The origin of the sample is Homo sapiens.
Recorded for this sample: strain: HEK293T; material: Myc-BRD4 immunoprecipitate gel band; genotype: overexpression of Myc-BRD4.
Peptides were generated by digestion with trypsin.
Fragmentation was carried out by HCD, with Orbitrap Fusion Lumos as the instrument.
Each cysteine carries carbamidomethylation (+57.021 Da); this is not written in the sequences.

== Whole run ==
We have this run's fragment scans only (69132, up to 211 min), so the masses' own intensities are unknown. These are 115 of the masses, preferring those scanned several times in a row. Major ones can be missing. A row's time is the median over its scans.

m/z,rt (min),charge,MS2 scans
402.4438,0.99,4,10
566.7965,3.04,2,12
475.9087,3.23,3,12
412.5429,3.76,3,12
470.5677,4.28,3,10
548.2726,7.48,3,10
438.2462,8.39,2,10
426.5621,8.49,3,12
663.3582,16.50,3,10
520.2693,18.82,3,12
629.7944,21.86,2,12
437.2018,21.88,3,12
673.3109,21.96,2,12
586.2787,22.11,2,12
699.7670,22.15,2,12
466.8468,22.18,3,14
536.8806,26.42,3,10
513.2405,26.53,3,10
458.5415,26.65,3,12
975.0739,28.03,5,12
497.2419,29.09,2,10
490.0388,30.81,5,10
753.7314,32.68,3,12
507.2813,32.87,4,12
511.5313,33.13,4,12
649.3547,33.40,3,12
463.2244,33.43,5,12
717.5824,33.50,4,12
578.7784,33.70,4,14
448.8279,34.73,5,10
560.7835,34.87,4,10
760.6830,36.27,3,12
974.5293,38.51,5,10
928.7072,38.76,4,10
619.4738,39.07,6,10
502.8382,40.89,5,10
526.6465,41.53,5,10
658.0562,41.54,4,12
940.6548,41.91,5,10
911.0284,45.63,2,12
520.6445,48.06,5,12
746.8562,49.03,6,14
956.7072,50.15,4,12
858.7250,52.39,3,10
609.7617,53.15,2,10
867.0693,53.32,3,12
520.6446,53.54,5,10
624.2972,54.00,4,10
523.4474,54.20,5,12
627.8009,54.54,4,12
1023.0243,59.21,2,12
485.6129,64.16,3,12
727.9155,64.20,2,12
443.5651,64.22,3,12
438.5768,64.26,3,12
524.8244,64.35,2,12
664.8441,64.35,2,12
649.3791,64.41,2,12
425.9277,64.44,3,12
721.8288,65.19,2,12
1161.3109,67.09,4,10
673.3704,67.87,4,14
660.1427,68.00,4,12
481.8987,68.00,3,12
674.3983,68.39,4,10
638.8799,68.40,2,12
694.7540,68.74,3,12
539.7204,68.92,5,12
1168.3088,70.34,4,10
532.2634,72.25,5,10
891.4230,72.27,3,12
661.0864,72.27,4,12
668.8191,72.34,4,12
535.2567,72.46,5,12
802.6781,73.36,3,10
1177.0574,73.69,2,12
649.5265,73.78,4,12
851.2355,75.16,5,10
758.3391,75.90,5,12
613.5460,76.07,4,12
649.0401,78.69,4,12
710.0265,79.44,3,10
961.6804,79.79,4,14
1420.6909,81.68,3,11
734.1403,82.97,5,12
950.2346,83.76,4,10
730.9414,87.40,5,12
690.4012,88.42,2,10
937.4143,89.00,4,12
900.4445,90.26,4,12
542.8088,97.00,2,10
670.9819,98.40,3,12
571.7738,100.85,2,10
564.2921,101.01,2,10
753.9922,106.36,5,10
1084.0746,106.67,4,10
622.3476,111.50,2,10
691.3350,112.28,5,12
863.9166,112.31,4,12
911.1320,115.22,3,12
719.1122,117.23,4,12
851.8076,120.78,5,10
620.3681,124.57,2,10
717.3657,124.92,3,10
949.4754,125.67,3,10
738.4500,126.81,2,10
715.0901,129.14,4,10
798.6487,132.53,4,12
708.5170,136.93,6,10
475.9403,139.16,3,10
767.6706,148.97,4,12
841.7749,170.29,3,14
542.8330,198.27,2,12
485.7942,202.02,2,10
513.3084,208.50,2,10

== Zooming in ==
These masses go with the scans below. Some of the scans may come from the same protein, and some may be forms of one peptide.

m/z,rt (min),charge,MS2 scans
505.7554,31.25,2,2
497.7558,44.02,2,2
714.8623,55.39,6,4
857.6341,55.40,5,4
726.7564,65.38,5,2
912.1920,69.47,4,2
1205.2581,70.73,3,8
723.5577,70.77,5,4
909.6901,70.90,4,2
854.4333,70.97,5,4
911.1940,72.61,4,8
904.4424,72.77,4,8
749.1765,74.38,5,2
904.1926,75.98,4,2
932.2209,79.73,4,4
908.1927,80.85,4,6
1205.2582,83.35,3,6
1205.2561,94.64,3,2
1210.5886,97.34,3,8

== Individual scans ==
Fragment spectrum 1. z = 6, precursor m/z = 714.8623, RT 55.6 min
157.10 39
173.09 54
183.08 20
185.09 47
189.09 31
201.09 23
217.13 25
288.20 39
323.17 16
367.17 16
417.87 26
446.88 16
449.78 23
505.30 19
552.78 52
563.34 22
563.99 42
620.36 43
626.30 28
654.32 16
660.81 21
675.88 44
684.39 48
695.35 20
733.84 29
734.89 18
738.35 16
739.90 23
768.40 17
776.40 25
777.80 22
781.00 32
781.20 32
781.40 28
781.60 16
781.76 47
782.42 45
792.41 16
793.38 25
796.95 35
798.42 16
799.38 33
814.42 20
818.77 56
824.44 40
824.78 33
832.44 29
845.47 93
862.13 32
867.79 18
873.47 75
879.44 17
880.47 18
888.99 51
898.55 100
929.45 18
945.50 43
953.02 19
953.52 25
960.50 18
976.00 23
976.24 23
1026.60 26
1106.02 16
What each peak is: 288.20 is y2 | 898.55 is y7 | 449.78 is y7²⁺ | 1026.60 is y8 | 563.34 is y9²⁺ | 620.36 is y10²⁺ | 684.39 is y11²⁺ | 796.95 is y13²⁺ | 845.47 is y14²⁺ | 563.99 is y14³⁺ | 888.99 is y15²⁺ | 953.02 is y16²⁺ | 781.76 is y20³⁺ | 824.44 is y21³⁺ | 873.47 is y22³⁺ | 201.09 is b2 | 505.30 is y8-NH3²⁺ | 675.88 is y11-NH3²⁺ | 739.90 is y12-NH3²⁺ | 183.08 is b2-H2O | 367.17 is b4-H2O | 173.09 is a2 | 157.10 is PS-CO internal | 185.09 is PS internal | 323.17 is PPQ internal | 695.35 is PLM[Oxidation]IHS internal | 953.52 is y16²⁺ isotope
Suggested sequence: EAPSPLM[Oxidation]IHSPQM[Oxidation]SQFQSLTHQSPPQQNVQPKKQELR
Estimated confidence: good, 85%
From: Bromodomain-containing protein 4 (BRD4, O60885)

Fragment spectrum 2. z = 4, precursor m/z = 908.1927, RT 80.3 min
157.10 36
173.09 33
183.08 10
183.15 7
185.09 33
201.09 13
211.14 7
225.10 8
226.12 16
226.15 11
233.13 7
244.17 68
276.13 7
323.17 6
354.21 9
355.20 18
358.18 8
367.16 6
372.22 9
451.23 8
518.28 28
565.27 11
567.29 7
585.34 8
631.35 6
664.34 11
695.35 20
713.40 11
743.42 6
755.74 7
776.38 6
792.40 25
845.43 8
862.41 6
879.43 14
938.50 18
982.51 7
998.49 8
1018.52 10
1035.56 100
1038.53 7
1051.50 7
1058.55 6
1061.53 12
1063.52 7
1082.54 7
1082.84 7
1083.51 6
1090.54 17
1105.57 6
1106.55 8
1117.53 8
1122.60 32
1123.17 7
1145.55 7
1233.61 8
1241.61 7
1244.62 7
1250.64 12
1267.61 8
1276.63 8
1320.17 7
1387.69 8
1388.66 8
Against scan 1, the neutral mass is about 654.39 Da lighter. The peaks in common include that scan's b2. Moved by the same mass, divided by the ion's charge: that scan's y7 to 244.17 (y2 here), y14²⁺ to 518.28 (y9²⁺ here).
What each peak is: 244.17 is y2 | 372.22 is y3 | 585.34 is y5 | 713.40 is y6 | 938.50 is y8 | 1035.56 is y9 | 518.28 is y9²⁺ | 1122.60 is y10 | 1250.64 is y11 | 1387.69 is y12 | 982.51 is y17²⁺ | 1082.54 is y28³⁺ | 201.09 is b2 | 226.15 is y2-H2O | 354.21 is y3-H2O | 355.20 is y3-NH3 | 1018.52 is y9-NH3 | 1105.57 is y10-NH3 | 1233.61 is y11-NH3 | 1267.61 is y22-NH3²⁺ | 183.08 is b2-H2O | 367.16 is b4-H2O | 173.09 is a2 | 157.10 is PS-CO internal | 183.15 is PL-CO internal | 185.09 is PS internal | 211.14 is PL internal | 225.10 is HS internal | 226.12 is PQ internal | 276.13 is QF internal | 323.17 is PPQ internal | 358.18 is PLM[Oxidation] internal | 451.23 is PPQQ internal | 565.27 is PPQQN internal | 567.29 is PQQNV internal | 664.34 is PPQQNV internal | 695.35 is PLM[Oxidation]IHS internal
Suggested sequence: EAPSPLM[Oxidation]IHSPQM[Oxidation]SQFQSLTHQSPPQQNVQPK
Estimated confidence: good, 90%
From: Bromodomain-containing protein 4 (BRD4, O60885)

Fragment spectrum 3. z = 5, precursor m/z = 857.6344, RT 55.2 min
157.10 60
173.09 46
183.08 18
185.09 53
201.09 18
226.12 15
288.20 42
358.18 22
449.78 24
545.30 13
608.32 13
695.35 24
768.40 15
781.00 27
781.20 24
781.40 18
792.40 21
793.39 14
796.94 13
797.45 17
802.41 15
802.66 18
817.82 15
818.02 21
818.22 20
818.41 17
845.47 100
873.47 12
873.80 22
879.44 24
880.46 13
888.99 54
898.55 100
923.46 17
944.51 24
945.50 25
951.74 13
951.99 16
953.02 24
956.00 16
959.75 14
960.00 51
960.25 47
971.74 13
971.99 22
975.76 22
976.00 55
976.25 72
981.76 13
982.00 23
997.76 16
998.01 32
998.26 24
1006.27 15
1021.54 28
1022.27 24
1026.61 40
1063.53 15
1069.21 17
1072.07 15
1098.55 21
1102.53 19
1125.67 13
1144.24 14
Same neutral mass as scan 1, at another charge and at about the same time. The peaks in common include scan 1's y7, y7²⁺, y8, y13²⁺, y14²⁺, y15²⁺, y16²⁺ and y22³⁺.
What each peak is: 288.20 is y2 | 545.30 is y4 | 898.55 is y7 | 449.78 is y7²⁺ | 1026.61 is y8 | 1125.67 is y9 | 796.94 is y13²⁺ | 845.47 is y14²⁺ | 888.99 is y15²⁺ | 953.02 is y16²⁺ | 1021.54 is y17²⁺ | 1072.07 is y18²⁺ | 873.47 is y22³⁺ | 1069.21 is y27³⁺ | 201.09 is b2 | 944.51 is y16-NH3²⁺ | 183.08 is b2-H2O | 173.09 is a2 | 358.18 is PLM[Oxidation] internal | 608.32 is PLM[Oxidation]IH internal | 695.35 is PLM[Oxidation]IHS internal | 797.45 is y13²⁺ isotope | 873.80 is y22³⁺ isotope
Suggested sequence: EAPSPLM[Oxidation]IHSPQM[Oxidation]SQFQSLTHQSPPQQNVQPKKQELR
Estimated confidence: good, 90%
From: Bromodomain-containing protein 4 (BRD4, O60885)

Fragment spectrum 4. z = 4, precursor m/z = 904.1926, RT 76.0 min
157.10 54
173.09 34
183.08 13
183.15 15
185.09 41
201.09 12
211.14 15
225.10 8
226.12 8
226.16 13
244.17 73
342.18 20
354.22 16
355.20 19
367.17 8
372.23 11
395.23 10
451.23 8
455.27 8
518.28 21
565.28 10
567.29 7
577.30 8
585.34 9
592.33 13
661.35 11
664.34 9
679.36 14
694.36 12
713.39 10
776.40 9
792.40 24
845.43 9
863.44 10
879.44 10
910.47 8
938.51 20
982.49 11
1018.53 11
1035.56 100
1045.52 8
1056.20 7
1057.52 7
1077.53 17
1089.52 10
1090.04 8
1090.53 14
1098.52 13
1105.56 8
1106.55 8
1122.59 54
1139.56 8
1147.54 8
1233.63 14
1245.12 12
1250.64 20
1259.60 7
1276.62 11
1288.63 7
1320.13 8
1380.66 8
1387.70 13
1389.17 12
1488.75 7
Relative to scan 2, this peptide measures about 16.00 Da lighter. Shared peaks include that scan's y6, y8, y9, y9²⁺, y10, y11, y12 and y17²⁺.
What each peak is: 244.17 is y2 | 372.23 is y3 | 585.34 is y5 | 713.39 is y6 | 938.51 is y8 | 1035.56 is y9 | 518.28 is y9²⁺ | 1122.59 is y10 | 1250.64 is y11 | 1387.70 is y12 | 694.36 is y12²⁺ | 1488.75 is y13 | 982.49 is y17²⁺ | 1090.04 is y19²⁺ | 201.09 is b2 | 1288.63 is b12 | 226.16 is y2-H2O | 354.22 is y3-H2O | 355.20 is y3-NH3 | 1018.53 is y9-NH3 | 1105.56 is y10-NH3 | 1233.63 is y11-NH3 | 792.40 is y14-H2O²⁺ | 183.08 is b2-H2O | 367.17 is b4-H2O | 577.30 is b6-H2O | 1045.52 is b10-H2O | 173.09 is a2 | 157.10 is PS-CO internal | 183.15 is PL-CO internal | 185.09 is PS internal | 211.14 is PL internal | 225.10 is HS internal | 226.12 is PQ internal | 342.18 is PLM internal | 395.23 is PSPL internal | 451.23 is PPQQ internal | 455.27 is PLMI internal | 565.28 is PPQQN internal | 567.29 is PQQNV internal | 592.33 is PLMIH internal | 664.34 is PPQQNV internal | 679.36 is PLMIHS internal | 1090.53 is y19²⁺ isotope
Suggested sequence: EAPSPLMIHSPQM[Oxidation]SQFQSLTHQSPPQQNVQPK
Estimated confidence: good, 85%
Other possibilities: EAPSPLM[Oxidation]IHSPQMSQFQSLTHQSPPQQNVQPK, speculative, 5%
From: Bromodomain-containing protein 4 (BRD4, O60885)

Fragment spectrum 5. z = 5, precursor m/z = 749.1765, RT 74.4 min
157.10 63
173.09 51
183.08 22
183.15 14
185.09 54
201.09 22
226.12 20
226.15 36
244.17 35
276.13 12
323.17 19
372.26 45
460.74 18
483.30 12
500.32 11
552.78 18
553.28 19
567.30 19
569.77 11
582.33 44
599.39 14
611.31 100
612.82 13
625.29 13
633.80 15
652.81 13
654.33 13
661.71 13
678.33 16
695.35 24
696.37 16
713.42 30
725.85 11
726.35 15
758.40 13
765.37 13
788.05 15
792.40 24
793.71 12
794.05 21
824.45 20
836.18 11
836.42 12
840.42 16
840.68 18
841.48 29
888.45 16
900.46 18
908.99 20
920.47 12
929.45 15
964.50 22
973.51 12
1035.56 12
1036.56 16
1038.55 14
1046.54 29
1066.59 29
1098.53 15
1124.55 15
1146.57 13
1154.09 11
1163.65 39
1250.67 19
What each peak is: 372.26 is y3 | 500.32 is y4 | 599.39 is y5 | 713.42 is y6 | 841.48 is y7 | 1066.59 is y9 | 1163.65 is y10 | 582.33 is y10²⁺ | 1250.67 is y11 | 758.40 is y13²⁺ | 908.99 is y16²⁺ | 1046.54 is y18²⁺ | 1154.09 is y20²⁺ | 888.45 is y23³⁺ | 201.09 is b2 | 652.81 is b12²⁺ | 483.30 is y4-NH3 | 824.45 is y7-NH3 | 900.46 is y16-NH3²⁺ | 964.50 is y17-NH3²⁺ | 183.08 is b2-H2O | 173.09 is a2 | 323.17 is PPQ internal | 695.35 is PLM[Oxidation]IHS internal
Suggested sequence: EAPSPLM[Oxidation]IHSPQMSQFQSLTHQSPPQQNVQPKK
Estimated confidence: tentative, 50%
Other possibilities: EAPSPLMIHSPQM[Oxidation]SQFQSLTHQSPPQQNVQPKK, tentative, 40%
From: Bromodomain-containing protein 4 (BRD4, O60885)

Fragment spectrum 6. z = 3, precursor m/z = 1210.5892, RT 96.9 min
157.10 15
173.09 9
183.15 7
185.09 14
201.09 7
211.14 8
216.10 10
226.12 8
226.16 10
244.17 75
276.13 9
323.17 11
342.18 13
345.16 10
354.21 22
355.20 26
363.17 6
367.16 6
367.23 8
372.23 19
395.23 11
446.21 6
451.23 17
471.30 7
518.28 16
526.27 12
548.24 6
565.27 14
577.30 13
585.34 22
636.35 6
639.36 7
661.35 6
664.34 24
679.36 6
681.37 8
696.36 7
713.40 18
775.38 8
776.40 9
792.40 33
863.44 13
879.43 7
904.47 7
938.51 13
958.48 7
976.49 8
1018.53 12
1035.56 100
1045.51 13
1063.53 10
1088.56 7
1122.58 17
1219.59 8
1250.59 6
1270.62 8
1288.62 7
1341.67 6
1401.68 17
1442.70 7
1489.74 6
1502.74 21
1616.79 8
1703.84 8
Same neutral mass as scan 2, at another charge, but 17 min later. A modification may sit on another residue here, which would move the fragments between the two sites. Recurring here: scan 2's y2, y3, y5, y6, y8, y9, y9²⁺ and y10.
What each peak is: 244.17 is y2 | 372.23 is y3 | 471.30 is y4 | 585.34 is y5 | 713.40 is y6 | 938.51 is y8 | 1035.56 is y9 | 518.28 is y9²⁺ | 1122.58 is y10 | 201.09 is b2 | 976.49 is b9 | 1063.53 is b10 | 1288.62 is b12 | 226.16 is y2-H2O | 354.21 is y3-H2O | 355.20 is y3-NH3 | 696.36 is y6-NH3 | 1018.53 is y9-NH3 | 367.16 is b4-H2O | 577.30 is b6-H2O | 958.48 is b9-H2O | 1045.51 is b10-H2O | 1270.62 is b12-H2O | 173.09 is a2 | 157.10 is PS-CO internal | 183.15 is PL-CO internal | 185.09 is PS internal | 211.14 is PL internal | 216.10 is SQ internal | 226.12 is PQ internal | 276.13 is QF internal | 323.17 is PPQ internal | 342.18 is PLM internal | 345.16 is SQF-H2O internal | 363.17 is SQF internal | 395.23 is PSPL internal | 451.23 is PPQQ internal | 526.27 is PSPLM internal | 565.27 is PPQQN internal | 639.36 is PSPLMI internal | 664.34 is PPQQNV internal | 679.36 is PLMIHS internal
Suggested sequence: EAPSPLMIHSPQM[Oxidation]SQFQSLTH[Oxidation]QSPPQQNVQPK
Estimated confidence: fair, 80%
Other possibilities: EAPSPLMIHSP[Oxidation]QM[Oxidation]SQFQSLTHQSPPQQNVQPK, speculative, 5%
From: Bromodomain-containing protein 4 (BRD4, O60885)

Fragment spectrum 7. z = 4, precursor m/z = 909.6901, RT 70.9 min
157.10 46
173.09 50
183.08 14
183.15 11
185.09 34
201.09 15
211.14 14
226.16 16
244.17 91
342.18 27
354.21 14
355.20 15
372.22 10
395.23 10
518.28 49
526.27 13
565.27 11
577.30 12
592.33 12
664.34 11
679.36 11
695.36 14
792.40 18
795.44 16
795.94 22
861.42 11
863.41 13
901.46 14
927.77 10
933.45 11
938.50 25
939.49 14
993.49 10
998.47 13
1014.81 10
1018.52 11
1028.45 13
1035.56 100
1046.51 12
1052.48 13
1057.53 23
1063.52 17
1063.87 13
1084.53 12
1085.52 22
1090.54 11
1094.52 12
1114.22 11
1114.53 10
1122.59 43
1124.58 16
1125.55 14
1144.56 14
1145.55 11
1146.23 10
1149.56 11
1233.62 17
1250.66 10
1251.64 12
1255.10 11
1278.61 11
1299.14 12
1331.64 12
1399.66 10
What each peak is: no ion series assigned
Suggested sequence: no peptide assigned

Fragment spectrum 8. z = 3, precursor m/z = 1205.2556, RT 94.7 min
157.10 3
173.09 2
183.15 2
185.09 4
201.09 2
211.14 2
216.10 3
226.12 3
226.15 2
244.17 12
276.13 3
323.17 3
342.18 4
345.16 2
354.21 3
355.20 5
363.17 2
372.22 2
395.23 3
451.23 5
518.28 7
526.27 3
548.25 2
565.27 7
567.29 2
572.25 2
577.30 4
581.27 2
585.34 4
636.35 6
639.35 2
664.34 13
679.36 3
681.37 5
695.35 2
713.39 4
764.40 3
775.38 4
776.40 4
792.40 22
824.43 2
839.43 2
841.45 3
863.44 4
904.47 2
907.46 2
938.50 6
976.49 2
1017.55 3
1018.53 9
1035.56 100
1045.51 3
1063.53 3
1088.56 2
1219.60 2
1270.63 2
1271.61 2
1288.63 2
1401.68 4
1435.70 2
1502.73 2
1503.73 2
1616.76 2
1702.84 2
Same neutral mass as scan 4, at another charge, but 19 min later. Shared peaks include scan 4's b12, y2, y3, y5, y6, y8, y9 and y9²⁺.
What each peak is: 244.17 is y2 | 372.22 is y3 | 585.34 is y5 | 713.39 is y6 | 841.45 is y7 | 938.50 is y8 | 1035.56 is y9 | 518.28 is y9²⁺ | 201.09 is b2 | 839.43 is b8 | 976.49 is b9 | 1063.53 is b10 | 1288.63 is b12 | 226.15 is y2-H2O | 354.21 is y3-H2O | 355.20 is y3-NH3 | 824.43 is y7-NH3 | 1018.53 is y9-NH3 | 577.30 is b6-H2O | 1045.51 is b10-H2O | 1270.63 is b12-H2O | 1271.61 is b12-NH3 | 173.09 is a2 | 157.10 is PS-CO internal | 183.15 is PL-CO internal | 185.09 is PS internal | 211.14 is PL internal | 216.10 is SQ internal | 226.12 is PQ internal | 276.13 is QF internal | 323.17 is PPQ internal | 342.18 is PLM internal | 345.16 is SQF-H2O internal | 363.17 is SQF internal | 395.23 is PSPL internal | 451.23 is PPQQ internal | 526.27 is PSPLM internal | 565.27 is PPQQN internal | 567.29 is PQQNV internal | 639.35 is PSPLMI internal | 664.34 is PPQQNV internal | 679.36 is PLMIHS internal | 695.35 is PQQNVQ internal
Suggested sequence: EAPSPLMIHSPQM[Oxidation]SQFQSLTHQSPPQQNVQPK
Estimated confidence: good, 85%
From: Bromodomain-containing protein 4 (BRD4, O60885)

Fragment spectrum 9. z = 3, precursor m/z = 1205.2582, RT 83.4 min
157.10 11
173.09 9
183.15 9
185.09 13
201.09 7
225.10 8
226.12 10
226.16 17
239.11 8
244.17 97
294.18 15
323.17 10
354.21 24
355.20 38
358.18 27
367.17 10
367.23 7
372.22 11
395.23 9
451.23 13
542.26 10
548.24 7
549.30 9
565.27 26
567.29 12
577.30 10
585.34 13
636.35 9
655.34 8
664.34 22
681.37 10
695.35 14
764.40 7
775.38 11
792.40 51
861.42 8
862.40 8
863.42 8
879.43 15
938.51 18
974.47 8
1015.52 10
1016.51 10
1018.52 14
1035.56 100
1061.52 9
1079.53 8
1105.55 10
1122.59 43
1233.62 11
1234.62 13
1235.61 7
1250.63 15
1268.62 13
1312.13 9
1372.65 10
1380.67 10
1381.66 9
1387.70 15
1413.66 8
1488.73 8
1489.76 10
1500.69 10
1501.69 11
The same precursor as scan 8, but 11 min earlier. A modification may sit on another residue here, which would move the fragments between the two sites. The peaks in common include scan 8's b2, y2, y3, y5, y8 and y9.
What each peak is: 244.17 is y2 | 372.22 is y3 | 585.34 is y5 | 938.51 is y8 | 1035.56 is y9 | 1122.59 is y10 | 1387.70 is y12 | 1488.73 is y13 | 201.09 is b2 | 1079.53 is b10 | 226.16 is y2-H2O | 354.21 is y3-H2O | 355.20 is y3-NH3 | 1018.52 is y9-NH3 | 1105.55 is y10-NH3 | 1233.62 is y11-NH3 | 367.17 is b4-H2O | 577.30 is b6-H2O | 974.47 is b9-H2O | 1015.52 is b10-CH4SO | 1061.52 is b10-H2O | 173.09 is a2 | 157.10 is PS-CO internal | 185.09 is PS internal | 225.10 is HS internal | 226.12 is PQ internal | 239.11 is TH internal | 323.17 is PPQ internal | 358.18 is PLM[Oxidation] internal | 395.23 is PSPL internal | 451.23 is PPQQ internal | 542.26 is PSPLM[Oxidation] internal | 565.27 is PPQQN internal | 567.29 is PQQNV internal | 655.34 is PSPLM[Oxidation]I internal | 664.34 is PPQQNV internal | 695.35 is PLM[Oxidation]IHS internal | 1234.62 is y11-NH3 isotope
Suggested sequence: EAPSPLM[Oxidation]IHSPQMSQFQSLTHQSPPQQNVQPK
Estimated confidence: good, 90%
From: Bromodomain-containing protein 4 (BRD4, O60885)

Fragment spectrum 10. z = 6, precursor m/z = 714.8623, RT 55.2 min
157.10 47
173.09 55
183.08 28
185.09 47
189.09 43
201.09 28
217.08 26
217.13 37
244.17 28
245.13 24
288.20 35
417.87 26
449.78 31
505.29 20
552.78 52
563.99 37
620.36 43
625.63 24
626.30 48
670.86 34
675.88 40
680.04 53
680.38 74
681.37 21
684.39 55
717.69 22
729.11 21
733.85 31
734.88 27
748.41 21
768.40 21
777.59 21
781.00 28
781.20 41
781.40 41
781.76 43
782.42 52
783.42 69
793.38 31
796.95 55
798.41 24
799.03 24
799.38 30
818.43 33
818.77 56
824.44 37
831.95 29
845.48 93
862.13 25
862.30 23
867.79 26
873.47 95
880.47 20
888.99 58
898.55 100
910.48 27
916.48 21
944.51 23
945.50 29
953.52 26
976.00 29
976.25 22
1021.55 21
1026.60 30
Same precursor as scan 1 and at about the same time. Recurring here: scan 1's y11²⁺, y13²⁺, y14²⁺, y14³⁺, y15²⁺, y20³⁺, y21³⁺ and y22³⁺.
What each peak is: 288.20 is y2 | 898.55 is y7 | 449.78 is y7²⁺ | 1026.60 is y8 | 620.36 is y10²⁺ | 684.39 is y11²⁺ | 748.41 is y12²⁺ | 796.95 is y13²⁺ | 845.48 is y14²⁺ | 563.99 is y14³⁺ | 888.99 is y15²⁺ | 1021.55 is y17²⁺ | 681.37 is y17³⁺ | 781.76 is y20³⁺ | 824.44 is y21³⁺ | 873.47 is y22³⁺ | 201.09 is b2 | 505.29 is y8-NH3²⁺ | 675.88 is y11-NH3²⁺ | 880.47 is y15-NH3²⁺ | 944.51 is y16-NH3²⁺ | 183.08 is b2-H2O | 173.09 is a2 | 157.10 is PS-CO internal | 185.09 is PS internal
Suggested sequence: EAPSPLM[Oxidation]IHSPQM[Oxidation]SQFQSLTHQSPPQQNVQPKKQELR
Estimated confidence: good, 90%
From: Bromodomain-containing protein 4 (BRD4, O60885)

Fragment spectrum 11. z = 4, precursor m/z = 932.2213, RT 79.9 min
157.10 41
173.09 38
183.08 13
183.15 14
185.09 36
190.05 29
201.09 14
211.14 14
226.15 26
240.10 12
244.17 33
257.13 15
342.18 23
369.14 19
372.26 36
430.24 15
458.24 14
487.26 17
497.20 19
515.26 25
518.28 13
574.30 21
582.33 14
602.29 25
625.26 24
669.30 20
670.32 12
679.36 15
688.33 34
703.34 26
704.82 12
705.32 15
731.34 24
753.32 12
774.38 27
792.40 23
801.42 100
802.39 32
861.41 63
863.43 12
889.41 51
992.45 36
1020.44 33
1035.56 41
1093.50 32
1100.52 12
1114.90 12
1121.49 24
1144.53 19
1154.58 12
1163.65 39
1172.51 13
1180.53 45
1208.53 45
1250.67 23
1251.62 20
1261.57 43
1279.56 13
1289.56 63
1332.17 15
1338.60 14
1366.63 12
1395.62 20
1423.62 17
What each peak is: 372.26 is y3 | 1163.65 is y10 | 582.33 is y10²⁺ | 1250.67 is y11 | 1332.17 is y23²⁺ | 201.09 is b2 | 183.08 is b2-H2O | 173.09 is a2
Suggested sequence: EAPSPLMIHSPQMSQFQSLTHQSPPQQNVQPKK
Estimated confidence: tentative, 60%
From: Bromodomain-containing protein 4 (BRD4, O60885), if the peptide is right

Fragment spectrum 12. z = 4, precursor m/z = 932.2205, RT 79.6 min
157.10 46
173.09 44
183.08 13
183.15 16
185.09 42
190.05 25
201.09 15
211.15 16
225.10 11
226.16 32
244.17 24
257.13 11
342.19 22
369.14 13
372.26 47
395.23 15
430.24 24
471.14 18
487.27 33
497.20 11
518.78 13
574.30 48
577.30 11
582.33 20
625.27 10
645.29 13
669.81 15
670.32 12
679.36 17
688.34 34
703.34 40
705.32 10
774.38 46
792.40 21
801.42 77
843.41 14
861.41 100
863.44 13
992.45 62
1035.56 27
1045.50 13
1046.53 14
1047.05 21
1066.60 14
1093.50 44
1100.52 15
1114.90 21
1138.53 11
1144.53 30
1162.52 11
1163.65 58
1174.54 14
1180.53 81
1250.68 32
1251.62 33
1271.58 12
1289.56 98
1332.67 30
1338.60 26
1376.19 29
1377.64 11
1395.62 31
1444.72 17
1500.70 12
What each peak is: 372.26 is y3 | 1066.60 is y9 | 1163.65 is y10 | 582.33 is y10²⁺ | 1250.68 is y11 | 201.09 is b2 | 1174.54 is b21²⁺ | 183.08 is b2-H2O | 577.30 is b6-H2O | 1045.50 is b10-H2O | 173.09 is a2
Suggested sequence: EAPSPLMIHSPQMSQFQSLTHQSPPQQNVQPKK
Estimated confidence: tentative, 60%
From: Bromodomain-containing protein 4 (BRD4, O60885), if the peptide is right

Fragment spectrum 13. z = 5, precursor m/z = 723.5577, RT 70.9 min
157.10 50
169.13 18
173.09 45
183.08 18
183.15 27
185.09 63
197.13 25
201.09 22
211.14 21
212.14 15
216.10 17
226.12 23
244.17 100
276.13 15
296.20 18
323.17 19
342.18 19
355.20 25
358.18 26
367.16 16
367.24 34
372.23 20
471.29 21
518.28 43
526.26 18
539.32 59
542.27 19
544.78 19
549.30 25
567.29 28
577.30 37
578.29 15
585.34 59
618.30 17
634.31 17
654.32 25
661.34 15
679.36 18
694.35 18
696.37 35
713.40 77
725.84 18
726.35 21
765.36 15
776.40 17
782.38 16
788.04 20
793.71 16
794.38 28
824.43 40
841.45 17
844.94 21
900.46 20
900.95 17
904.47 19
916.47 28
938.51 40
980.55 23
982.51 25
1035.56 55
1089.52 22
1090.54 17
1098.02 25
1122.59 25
The same neutral mass as scan 9, at another charge, but 12 min earlier. A modification may sit on another residue here, which would move the fragments between the two sites. The peaks in common include scan 9's b2, y2, y3, y5, y8, y9 and y10.
What each peak is: 244.17 is y2 | 372.23 is y3 | 471.29 is y4 | 585.34 is y5 | 713.40 is y6 | 841.45 is y7 | 938.51 is y8 | 1035.56 is y9 | 518.28 is y9²⁺ | 1122.59 is y10 | 694.35 is y12²⁺ | 844.94 is y15²⁺ | 982.51 is y17²⁺ | 201.09 is b2 | 726.35 is b7 | 355.20 is y3-NH3 | 696.37 is y6-NH3 | 824.43 is y7-NH3 | 900.46 is y16-NH3²⁺ | 183.08 is b2-H2O | 367.16 is b4-H2O | 577.30 is b6-H2O | 173.09 is a2 | 157.10 is PS-CO internal | 183.15 is PL-CO internal | 185.09 is PS internal | 211.14 is PL internal | 216.10 is SQ internal | 226.12 is PQ internal | 276.13 is QF internal | 323.17 is PPQ internal | 342.18 is QNV internal | 567.29 is PQQNV internal | 679.36 is PLMIHS internal
Suggested sequence: EAPSPLMIHSPQM[Oxidation]SQFQSLTHQSPPQQNVQPK
Estimated confidence: fair, 80%
Other possibilities: EAPSPLM[Oxidation]IHSPQMSQFQSLTHQSPPQQNVQPK, speculative, 10%
From: Bromodomain-containing protein 4 (BRD4, O60885)

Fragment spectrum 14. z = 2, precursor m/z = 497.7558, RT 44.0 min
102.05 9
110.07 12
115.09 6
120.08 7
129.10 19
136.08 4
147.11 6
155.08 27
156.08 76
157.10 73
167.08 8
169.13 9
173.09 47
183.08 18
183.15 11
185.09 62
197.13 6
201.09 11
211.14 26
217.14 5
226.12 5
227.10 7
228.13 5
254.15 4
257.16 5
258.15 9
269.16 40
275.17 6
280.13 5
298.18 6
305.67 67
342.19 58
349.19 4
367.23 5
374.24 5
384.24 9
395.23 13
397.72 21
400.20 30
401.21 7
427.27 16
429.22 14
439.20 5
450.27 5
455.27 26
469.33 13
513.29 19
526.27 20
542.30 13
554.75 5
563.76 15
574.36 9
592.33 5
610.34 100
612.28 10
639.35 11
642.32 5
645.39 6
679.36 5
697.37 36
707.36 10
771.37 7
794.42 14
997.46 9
What each peak is: 156.08 is y1 | 269.16 is y2 | 400.20 is y3 | 513.29 is y4 | 610.34 is y5 | 305.67 is y5²⁺ | 697.37 is y6 | 349.19 is y6²⁺ | 794.42 is y7 | 397.72 is y7²⁺ | 201.09 is b2 | 679.36 is y6-H2O | 183.08 is b2-H2O | 280.13 is b3-H2O | 102.05 is a1 | 173.09 is a2 | 157.10 is PS-CO internal | 167.08 is PS-H2O internal | 183.15 is PL-CO internal | 185.09 is PS internal | 211.14 is PL internal | 298.18 is SPL internal | 342.19 is PLM internal | 395.23 is PSPL internal | 429.22 is SPLM internal | 455.27 is PLMI internal | 526.27 is PSPLM internal | 639.35 is PSPLMI internal | 110.07 is Imm-H
Suggested sequence: EAPSPLMIH
Estimated confidence: firm, 99%
From: Bromodomain-containing protein 4 (BRD4, O60885)

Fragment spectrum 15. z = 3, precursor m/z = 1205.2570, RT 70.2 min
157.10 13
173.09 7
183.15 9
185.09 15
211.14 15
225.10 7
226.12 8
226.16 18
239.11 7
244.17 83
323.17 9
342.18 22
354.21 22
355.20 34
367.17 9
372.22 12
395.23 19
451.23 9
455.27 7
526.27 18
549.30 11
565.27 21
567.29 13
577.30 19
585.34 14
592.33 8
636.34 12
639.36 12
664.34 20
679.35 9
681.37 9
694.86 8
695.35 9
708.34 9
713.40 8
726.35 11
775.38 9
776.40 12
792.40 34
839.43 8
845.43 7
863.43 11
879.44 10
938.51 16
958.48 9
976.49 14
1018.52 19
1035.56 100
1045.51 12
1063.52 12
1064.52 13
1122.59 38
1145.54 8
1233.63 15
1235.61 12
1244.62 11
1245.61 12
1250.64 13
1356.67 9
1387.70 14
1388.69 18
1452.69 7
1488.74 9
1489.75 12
The same precursor as scan 9, but 13 min earlier. A modification may sit on another residue here, which would move the fragments between the two sites. Shared peaks include scan 9's y2, y3, y5, y8, y9, y10, y12 and y13.
What each peak is: 244.17 is y2 | 372.22 is y3 | 585.34 is y5 | 713.40 is y6 | 938.51 is y8 | 1035.56 is y9 | 1122.59 is y10 | 1250.64 is y11 | 1387.70 is y12 | 1488.74 is y13 | 726.35 is b7 | 839.43 is b8 | 976.49 is b9 | 1063.52 is b10 | 226.16 is y2-H2O | 354.21 is y3-H2O | 355.20 is y3-NH3 | 1018.52 is y9-NH3 | 1233.63 is y11-NH3 | 367.17 is b4-H2O | 577.30 is b6-H2O | 708.34 is b7-H2O | 958.48 is b9-H2O | 1045.51 is b10-H2O | 173.09 is a2 | 157.10 is PS-CO internal | 183.15 is PL-CO internal | 185.09 is PS internal | 211.14 is PL internal | 225.10 is HS internal | 226.12 is PQ internal | 239.11 is TH internal | 323.17 is PPQ internal | 342.18 is PLM internal | 395.23 is PSPL internal | 451.23 is PPQQ internal | 455.27 is PLMI internal | 526.27 is PSPLM internal | 565.27 is PPQQN internal | 567.29 is PQQNV internal | 592.33 is PLMIH internal | 639.36 is PSPLMI internal | 664.34 is PPQQNV internal | 695.35 is PQQNVQ internal | 1064.52 is b10 isotope
Suggested sequence: EAPSPLMIHSPQM[Oxidation]SQFQSLTHQSPPQQNVQPK
Estimated confidence: good, 90%
From: Bromodomain-containing protein 4 (BRD4, O60885)

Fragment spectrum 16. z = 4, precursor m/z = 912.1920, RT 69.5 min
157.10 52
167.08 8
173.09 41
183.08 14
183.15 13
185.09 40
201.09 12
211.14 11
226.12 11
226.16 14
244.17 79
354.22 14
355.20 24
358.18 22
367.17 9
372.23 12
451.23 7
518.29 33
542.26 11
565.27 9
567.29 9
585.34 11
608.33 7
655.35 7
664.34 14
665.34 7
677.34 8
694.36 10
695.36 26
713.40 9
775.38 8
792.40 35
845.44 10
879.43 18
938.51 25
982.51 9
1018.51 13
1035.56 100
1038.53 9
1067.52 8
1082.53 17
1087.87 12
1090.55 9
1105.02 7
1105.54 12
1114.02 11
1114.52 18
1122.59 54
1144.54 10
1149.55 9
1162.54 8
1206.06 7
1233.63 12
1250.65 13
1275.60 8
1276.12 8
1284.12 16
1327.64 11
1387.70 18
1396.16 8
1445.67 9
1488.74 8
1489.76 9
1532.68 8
Against scan 2, this peptide measures about 16.00 Da heavier. Shared peaks include scan 2's y6, y8, y9, y9²⁺, y10, y11, y12 and y17²⁺. Moved by the same mass, divided by the ion's charge: that scan's y28³⁺ to 1087.87.
What each peak is: 244.17 is y2 | 372.23 is y3 | 585.34 is y5 | 713.40 is y6 | 938.51 is y8 | 1035.56 is y9 | 518.29 is y9²⁺ | 1122.59 is y10 | 1250.65 is y11 | 1387.70 is y12 | 694.36 is y12²⁺ | 1488.74 is y13 | 982.51 is y17²⁺ | 655.35 is y17³⁺ | 1284.12 is y22²⁺ | 1327.64 is y23²⁺ | 1396.16 is y24²⁺ | 1087.87 is y28³⁺ | 201.09 is b2 | 226.16 is y2-H2O | 354.22 is y3-H2O | 355.20 is y3-NH3 | 1233.63 is y11-NH3 | 1275.60 is y22-NH3²⁺ | 183.08 is b2-H2O | 367.17 is b4-H2O | 173.09 is a2 | 157.10 is PS-CO internal | 167.08 is PS-H2O internal | 183.15 is PL-CO internal | 185.09 is PS internal | 211.14 is PL internal | 226.12 is PQ internal | 358.18 is PLM[Oxidation] internal | 451.23 is PPQQ internal | 542.26 is PSPLM[Oxidation] internal | 565.27 is PPQQN internal | 567.29 is PQQNV internal | 608.33 is PLM[Oxidation]IH internal | 664.34 is PPQQNV internal | 695.36 is PLM[Oxidation]IHS internal
Suggested sequence: EAPSPLM[Oxidation]IHSPQM[Dioxidation]SQFQSLTHQSPPQQNVQPK
Estimated confidence: good, 85%
From: Bromodomain-containing protein 4 (BRD4, O60885)

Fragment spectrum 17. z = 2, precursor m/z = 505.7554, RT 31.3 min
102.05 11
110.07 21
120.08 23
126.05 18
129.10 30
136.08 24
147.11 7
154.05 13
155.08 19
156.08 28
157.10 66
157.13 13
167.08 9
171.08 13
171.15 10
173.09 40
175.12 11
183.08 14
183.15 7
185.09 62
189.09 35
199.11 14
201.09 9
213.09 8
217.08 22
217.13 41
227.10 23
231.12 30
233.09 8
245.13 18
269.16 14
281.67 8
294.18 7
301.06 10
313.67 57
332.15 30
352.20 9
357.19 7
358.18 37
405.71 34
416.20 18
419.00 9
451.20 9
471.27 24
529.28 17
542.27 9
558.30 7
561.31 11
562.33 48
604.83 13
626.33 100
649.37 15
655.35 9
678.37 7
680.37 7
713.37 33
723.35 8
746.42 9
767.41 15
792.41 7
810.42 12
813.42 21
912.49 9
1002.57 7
Relative to scan 14, the neutral mass is about 16.00 Da heavier. Recurring here: scan 14's b2, y1 and y2. Moved by the same mass, divided by the ion's charge: scan 14's y3 to 416.20, y4 to 529.28, y5 to 626.33, y5²⁺ to 313.67, y6 to 713.37.
What each peak is: 156.08 is y1 | 269.16 is y2 | 416.20 is y3 | 529.28 is y4 | 626.33 is y5 | 313.67 is y5²⁺ | 713.37 is y6 | 357.19 is y6²⁺ | 810.42 is y7 | 405.71 is y7²⁺ | 201.09 is b2 | 352.20 is y3-CH4SO | 562.33 is y5-CH4SO | 281.67 is y5-CH4SO²⁺ | 649.37 is y6-CH4SO | 746.42 is y7-CH4SO | 792.41 is y7-H2O | 183.08 is b2-H2O | 102.05 is a1 | 173.09 is a2 | 358.18 is PLM[Oxidation] internal | 471.27 is PLM[Oxidation]I internal | 542.27 is PSPLM[Oxidation] internal | 655.35 is PSPLM[Oxidation]I internal | 110.07 is Imm-H
Suggested sequence: EAPSPLM[Oxidation]IH
Estimated confidence: firm, 99%
From: Bromodomain-containing protein 4 (BRD4, O60885)

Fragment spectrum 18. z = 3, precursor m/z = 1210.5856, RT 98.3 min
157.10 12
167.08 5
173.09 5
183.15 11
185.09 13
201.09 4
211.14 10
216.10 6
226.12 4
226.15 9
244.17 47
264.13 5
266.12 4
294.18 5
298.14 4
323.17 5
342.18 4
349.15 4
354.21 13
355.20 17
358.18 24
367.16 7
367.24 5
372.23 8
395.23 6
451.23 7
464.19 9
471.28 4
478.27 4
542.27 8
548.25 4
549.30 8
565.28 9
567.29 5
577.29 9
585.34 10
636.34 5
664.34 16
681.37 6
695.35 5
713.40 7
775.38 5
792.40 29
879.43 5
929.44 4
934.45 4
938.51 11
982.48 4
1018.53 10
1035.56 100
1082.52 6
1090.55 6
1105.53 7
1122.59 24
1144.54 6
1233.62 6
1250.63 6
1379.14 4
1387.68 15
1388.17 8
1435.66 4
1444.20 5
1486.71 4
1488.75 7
Same neutral mass as scan 2, at another charge, but 18 min later. Recurring here: scan 2's b2, y2, y3, y5, y6, y8, y9 and y10.
What each peak is: 244.17 is y2 | 372.23 is y3 | 585.34 is y5 | 713.40 is y6 | 938.51 is y8 | 1035.56 is y9 | 1122.59 is y10 | 1488.75 is y13 | 1388.17 is y24²⁺ | 201.09 is b2 | 298.14 is b3 | 226.15 is y2-H2O | 354.21 is y3-H2O | 355.20 is y3-NH3 | 1018.53 is y9-NH3 | 1233.62 is y11-NH3 | 367.16 is b4-H2O | 577.29 is b6-H2O | 173.09 is a2 | 157.10 is PS-CO internal | 167.08 is PS-H2O internal | 183.15 is PL-CO internal | 185.09 is PS internal | 211.14 is PL internal | 216.10 is SQ internal | 226.12 is PQ internal | 266.12 is HQ internal | 323.17 is PPQ internal | 358.18 is PLM[Oxidation] internal | 395.23 is PSPL internal | 451.23 is PPQQ internal | 542.27 is PSPLM[Oxidation] internal | 565.28 is PPQQN internal | 664.34 is PPQQNV internal | 695.35 is PLM[Oxidation]IHS internal
Suggested sequence: EAPSPLM[Oxidation]IHSPQM[Oxidation]SQFQSLTHQSPPQQNVQPK
Estimated confidence: good, 90%
From: Bromodomain-containing protein 4 (BRD4, O60885)

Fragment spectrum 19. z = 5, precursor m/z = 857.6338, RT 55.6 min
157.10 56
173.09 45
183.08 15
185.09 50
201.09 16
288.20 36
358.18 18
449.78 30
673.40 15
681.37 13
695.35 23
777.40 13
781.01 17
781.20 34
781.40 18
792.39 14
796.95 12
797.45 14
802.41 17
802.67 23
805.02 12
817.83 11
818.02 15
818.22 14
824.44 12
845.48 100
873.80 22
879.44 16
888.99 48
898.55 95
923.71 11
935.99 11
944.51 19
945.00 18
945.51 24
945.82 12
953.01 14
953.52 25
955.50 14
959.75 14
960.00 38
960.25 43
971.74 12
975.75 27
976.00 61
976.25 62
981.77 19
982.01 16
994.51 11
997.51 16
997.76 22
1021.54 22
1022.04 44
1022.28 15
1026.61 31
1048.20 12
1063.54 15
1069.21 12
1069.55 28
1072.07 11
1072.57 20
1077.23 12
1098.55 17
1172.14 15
Same neutral mass as scan 1, in a different charge state and at about the same time. Recurring here: that scan's y7, y7²⁺, y8, y13²⁺, y14²⁺, y15²⁺, y16²⁺ and y21³⁺.
What each peak is: 288.20 is y2 | 673.40 is y5 | 898.55 is y7 | 449.78 is y7²⁺ | 1026.61 is y8 | 796.95 is y13²⁺ | 845.48 is y14²⁺ | 888.99 is y15²⁺ | 953.01 is y16²⁺ | 1021.54 is y17²⁺ | 681.37 is y17³⁺ | 1072.07 is y18²⁺ | 1172.14 is y20²⁺ | 824.44 is y21³⁺ | 1069.21 is y27³⁺ | 201.09 is b2 | 944.51 is y16-NH3²⁺ | 1063.54 is y18-NH3²⁺ | 183.08 is b2-H2O | 173.09 is a2 | 358.18 is PLM[Oxidation] internal | 695.35 is PLM[Oxidation]IHS internal | 797.45 is y13²⁺ isotope | 953.52 is y16²⁺ isotope | 1069.55 is y27³⁺ isotope | 1072.57 is y18²⁺ isotope
Suggested sequence: EAPSPLM[Oxidation]IHSPQM[Oxidation]SQFQSLTHQSPPQQNVQPKKQELR
Estimated confidence: good, 90%
From: Bromodomain-containing protein 4 (BRD4, O60885)

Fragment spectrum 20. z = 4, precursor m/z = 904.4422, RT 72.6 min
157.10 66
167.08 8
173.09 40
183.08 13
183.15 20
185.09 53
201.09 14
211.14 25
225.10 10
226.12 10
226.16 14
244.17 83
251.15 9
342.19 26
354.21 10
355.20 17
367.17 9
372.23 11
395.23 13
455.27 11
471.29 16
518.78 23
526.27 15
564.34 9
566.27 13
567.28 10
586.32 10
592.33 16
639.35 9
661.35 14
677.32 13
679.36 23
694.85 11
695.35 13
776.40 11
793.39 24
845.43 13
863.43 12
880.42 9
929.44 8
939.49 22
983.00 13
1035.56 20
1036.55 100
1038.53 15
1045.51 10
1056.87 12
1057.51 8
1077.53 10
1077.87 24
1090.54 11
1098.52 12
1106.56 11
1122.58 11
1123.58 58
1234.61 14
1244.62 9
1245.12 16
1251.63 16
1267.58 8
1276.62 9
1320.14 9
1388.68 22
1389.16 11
Relative to scan 9, this peptide measures about 0.99 Da heavier. The peaks in common include scan 9's b2, y2 and y3. Shifted by that mass: that scan's y5 to 586.32, y8 to 939.49, y9 to 1036.55, y10 to 1123.58, y12 to 1388.68.
What each peak is: 244.17 is y2 | 372.23 is y3 | 471.29 is y4 | 586.32 is y5 | 939.49 is y8 | 1036.55 is y9 | 518.78 is y9²⁺ | 1123.58 is y10 | 1251.63 is y11 | 1388.68 is y12 | 694.85 is y12²⁺ | 845.43 is y15²⁺ | 983.00 is y17²⁺ | 1090.54 is y19²⁺ | 1276.62 is y22²⁺ | 1320.14 is y23²⁺ | 880.42 is y23³⁺ | 1077.53 is y28³⁺ | 1106.56 is y29³⁺ | 201.09 is b2 | 226.16 is y2-H2O | 354.21 is y3-H2O | 355.20 is y3-NH3 | 1234.61 is y11-NH3 | 1244.62 is y22-CH4SO²⁺ | 183.08 is b2-H2O | 367.17 is b4-H2O | 1045.51 is b10-H2O | 173.09 is a2 | 157.10 is PS-CO internal | 167.08 is PS-H2O internal | 183.15 is PL-CO internal | 185.09 is PS internal | 211.14 is PL internal | 225.10 is HS internal | 226.12 is PQ internal | 251.15 is IH internal | 342.19 is PLM internal | 395.23 is PSPL internal | 455.27 is PLMI internal | 526.27 is PSPLM internal | 592.33 is PLMIH internal | 639.35 is PSPLMI internal | 679.36 is PLMIHS internal | 695.35 is y12²⁺ isotope | 1077.87 is y28³⁺ isotope | 1245.12 is y22-CH4SO²⁺ isotope
Suggested sequence: EAPSPLMIHSPQM[Oxidation]SQFQSLTHQSPPQQN[Deamidated]VQPK
Estimated confidence: good, 90%
From: Bromodomain-containing protein 4 (BRD4, O60885)

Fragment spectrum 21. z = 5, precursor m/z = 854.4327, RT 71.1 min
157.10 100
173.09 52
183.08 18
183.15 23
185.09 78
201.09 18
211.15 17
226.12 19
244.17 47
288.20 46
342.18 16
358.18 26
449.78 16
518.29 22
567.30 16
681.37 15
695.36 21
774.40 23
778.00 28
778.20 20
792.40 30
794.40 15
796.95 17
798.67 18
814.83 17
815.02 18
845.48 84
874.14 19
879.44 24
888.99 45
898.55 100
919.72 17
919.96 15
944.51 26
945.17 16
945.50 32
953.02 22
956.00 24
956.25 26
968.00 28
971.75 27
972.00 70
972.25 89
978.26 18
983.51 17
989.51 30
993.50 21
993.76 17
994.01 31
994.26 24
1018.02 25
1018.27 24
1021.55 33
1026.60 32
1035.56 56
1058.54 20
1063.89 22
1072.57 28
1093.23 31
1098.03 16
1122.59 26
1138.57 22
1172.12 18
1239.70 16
What each peak is: 288.20 is y2 | 898.55 is y7 | 449.78 is y7²⁺ | 1026.60 is y8 | 796.95 is y13²⁺ | 845.48 is y14²⁺ | 888.99 is y15²⁺ | 953.02 is y16²⁺ | 1021.55 is y17²⁺ | 681.37 is y17³⁺ | 1172.12 is y20²⁺ | 945.17 is y24³⁺ | 1063.89 is y27³⁺ | 1138.57 is y29³⁺ | 201.09 is b2 | 944.51 is y16-NH3²⁺ | 183.08 is b2-H2O | 173.09 is a2 | 358.18 is PLM[Oxidation] internal | 695.36 is PLM[Oxidation]IHS internal | 945.50 is y24³⁺ isotope
Suggested sequence: EAPSPLM[Oxidation]IHSPQMSQFQSLTHQSPPQQNVQPKKQELR
Estimated confidence: tentative, 50%
Other possibilities: EAPSPLMIHSPQM[Oxidation]SQFQSLTHQSPPQQNVQPKKQELR, tentative, 40%
From: Bromodomain-containing protein 4 (BRD4, O60885)

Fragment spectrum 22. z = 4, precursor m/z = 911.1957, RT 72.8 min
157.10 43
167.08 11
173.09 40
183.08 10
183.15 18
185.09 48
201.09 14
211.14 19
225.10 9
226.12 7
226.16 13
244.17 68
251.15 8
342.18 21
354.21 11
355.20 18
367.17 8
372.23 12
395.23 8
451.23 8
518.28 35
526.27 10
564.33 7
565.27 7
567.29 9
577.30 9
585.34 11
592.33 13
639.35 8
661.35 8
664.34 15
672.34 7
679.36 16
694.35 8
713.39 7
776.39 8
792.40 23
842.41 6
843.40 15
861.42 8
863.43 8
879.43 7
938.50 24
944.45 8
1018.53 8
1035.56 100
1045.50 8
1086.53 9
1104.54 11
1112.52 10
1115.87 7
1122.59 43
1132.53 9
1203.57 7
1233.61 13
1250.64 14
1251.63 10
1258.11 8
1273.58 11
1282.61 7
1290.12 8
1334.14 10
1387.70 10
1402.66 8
What each peak is: 244.17 is y2 | 372.23 is y3 | 585.34 is y5 | 713.39 is y6 | 938.50 is y8 | 1035.56 is y9 | 518.28 is y9²⁺ | 1122.59 is y10 | 1250.64 is y11 | 1387.70 is y12 | 694.35 is y12²⁺ | 1290.12 is y22²⁺ | 1086.53 is y28³⁺ | 201.09 is b2 | 226.16 is y2-H2O | 354.21 is y3-H2O | 355.20 is y3-NH3 | 1018.53 is y9-NH3 | 1233.61 is y11-NH3 | 183.08 is b2-H2O | 367.17 is b4-H2O | 577.30 is b6-H2O | 173.09 is a2 | 157.10 is PS-CO internal | 167.08 is PS-H2O internal | 183.15 is PL-CO internal | 185.09 is PS internal | 211.14 is PL internal | 225.10 is HS internal | 226.12 is PQ internal | 251.15 is IH internal | 342.18 is PLM internal | 395.23 is PSPL internal | 451.23 is PPQQ internal | 526.27 is PSPLM internal | 565.27 is PPQQN internal | 567.29 is PQQNV internal | 592.33 is PLMIH internal | 639.35 is PSPLMI internal | 664.34 is PPQQNV internal | 679.36 is PLMIHS internal
Suggested sequence: EAPSPLMIHSPQM[Oxidation]S[Formyl]QFQSLTHQSPPQQNVQPK
Estimated confidence: speculative, 15%
Other possibilities: EAPSPLMIHSPQM[Oxidation]SQFQS[Formyl]LTHQSPPQQNVQPK, speculative, 10%; EAPSPLMIHSPQM[Oxidation]SQFQSLT[Formyl]HQSPPQQNVQPK, speculative, 5%
From: Bromodomain-containing protein 4 (BRD4, O60885), if the peptide is right

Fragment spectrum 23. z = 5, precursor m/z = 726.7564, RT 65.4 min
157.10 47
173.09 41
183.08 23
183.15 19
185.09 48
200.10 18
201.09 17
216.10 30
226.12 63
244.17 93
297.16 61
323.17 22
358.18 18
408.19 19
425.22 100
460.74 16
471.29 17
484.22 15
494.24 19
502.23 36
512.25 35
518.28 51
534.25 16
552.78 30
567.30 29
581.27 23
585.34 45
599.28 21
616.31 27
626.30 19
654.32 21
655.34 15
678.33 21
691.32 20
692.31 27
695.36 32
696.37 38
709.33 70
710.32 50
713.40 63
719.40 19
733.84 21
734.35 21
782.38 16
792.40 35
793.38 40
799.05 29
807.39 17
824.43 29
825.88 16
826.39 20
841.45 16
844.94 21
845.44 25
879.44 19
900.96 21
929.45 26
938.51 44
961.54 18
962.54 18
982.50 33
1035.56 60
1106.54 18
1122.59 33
The same neutral mass as scan 2, in a different charge state, but 15 min earlier. Shared peaks include that scan's y2, y5, y6, y8, y9, y9²⁺, y10 and y17²⁺.
What each peak is: 244.17 is y2 | 471.29 is y4 | 585.34 is y5 | 713.40 is y6 | 841.45 is y7 | 938.51 is y8 | 1035.56 is y9 | 518.28 is y9²⁺ | 1122.59 is y10 | 844.94 is y15²⁺ | 982.50 is y17²⁺ | 655.34 is y17³⁺ | 201.09 is b2 | 696.37 is y6-NH3 | 824.43 is y7-NH3 | 183.08 is b2-H2O | 173.09 is a2 | 323.17 is PPQ internal | 358.18 is PLM[Oxidation] internal | 695.36 is PLM[Oxidation]IHS internal | 845.44 is y15²⁺ isotope
Suggested sequence: EAPSPLM[Oxidation]IHSPQM[Oxidation]SQFQSLTHQSPPQQNVQPK
Estimated confidence: good, 90%
From: Bromodomain-containing protein 4 (BRD4, O60885)

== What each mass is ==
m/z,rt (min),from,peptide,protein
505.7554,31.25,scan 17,EAPSPLM[Oxidation]IH,BRD4
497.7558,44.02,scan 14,EAPSPLMIH,BRD4
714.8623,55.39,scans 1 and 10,EAPSPLM[Oxidation]IHSPQM[Oxidation]SQFQSLTHQSPPQQNVQPKKQELR,BRD4
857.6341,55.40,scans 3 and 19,EAPSPLM[Oxidation]IHSPQM[Oxidation]SQFQSLTHQSPPQQNVQPKKQELR,BRD4
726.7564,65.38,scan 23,EAPSPLM[Oxidation]IHSPQM[Oxidation]SQFQSLTHQSPPQQNVQPK,BRD4
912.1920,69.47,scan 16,EAPSPLM[Oxidation]IHSPQM[Dioxidation]SQFQSLTHQSPPQQNVQPK,BRD4
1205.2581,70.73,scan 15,EAPSPLMIHSPQM[Oxidation]SQFQSLTHQSPPQQNVQPK,BRD4
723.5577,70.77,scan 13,EAPSPLMIHSPQM[Oxidation]SQFQSLTHQSPPQQNVQPK (site uncertain),BRD4
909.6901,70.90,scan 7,no label,-
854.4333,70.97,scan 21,EAPSPLM[Oxidation]IHSPQMSQFQSLTHQSPPQQNVQPKKQELR (site uncertain),BRD4
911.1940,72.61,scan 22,EAPSPLMIHSPQM[Oxidation]S[Formyl]QFQSLTHQSPPQQNVQPK (only a guess),"BRD4, if the peptide is right"
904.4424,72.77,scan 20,EAPSPLMIHSPQM[Oxidation]SQFQSLTHQSPPQQN[Deamidated]VQPK,BRD4
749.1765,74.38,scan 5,EAPSPLM[Oxidation]IHSPQMSQFQSLTHQSPPQQNVQPKK (site uncertain),BRD4
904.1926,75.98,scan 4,EAPSPLMIHSPQM[Oxidation]SQFQSLTHQSPPQQNVQPK (site uncertain),BRD4
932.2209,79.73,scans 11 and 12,EAPSPLMIHSPQMSQFQSLTHQSPPQQNVQPKK (uncertain),"BRD4, if the peptide is right"
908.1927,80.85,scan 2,EAPSPLM[Oxidation]IHSPQM[Oxidation]SQFQSLTHQSPPQQNVQPK,BRD4
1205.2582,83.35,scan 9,EAPSPLM[Oxidation]IHSPQMSQFQSLTHQSPPQQNVQPK,BRD4
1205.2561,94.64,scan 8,EAPSPLMIHSPQM[Oxidation]SQFQSLTHQSPPQQNVQPK,BRD4
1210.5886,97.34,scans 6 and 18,EAPSPLM[Oxidation]IHSPQM[Oxidation]SQFQSLTHQSPPQQNVQPK,BRD4

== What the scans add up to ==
- Scans 1, 2, 3, 4, 5, 6, 8, 9, 10, 13, 14, 15, 16, 17, 18, 19, 20, 21 and 23: 4 peptides of Bromodomain-containing protein 4 (BRD4, O60885). These scans cover residues 1061-1097 of its 1362 residues. Scans 11, 12 and 22 may belong here too.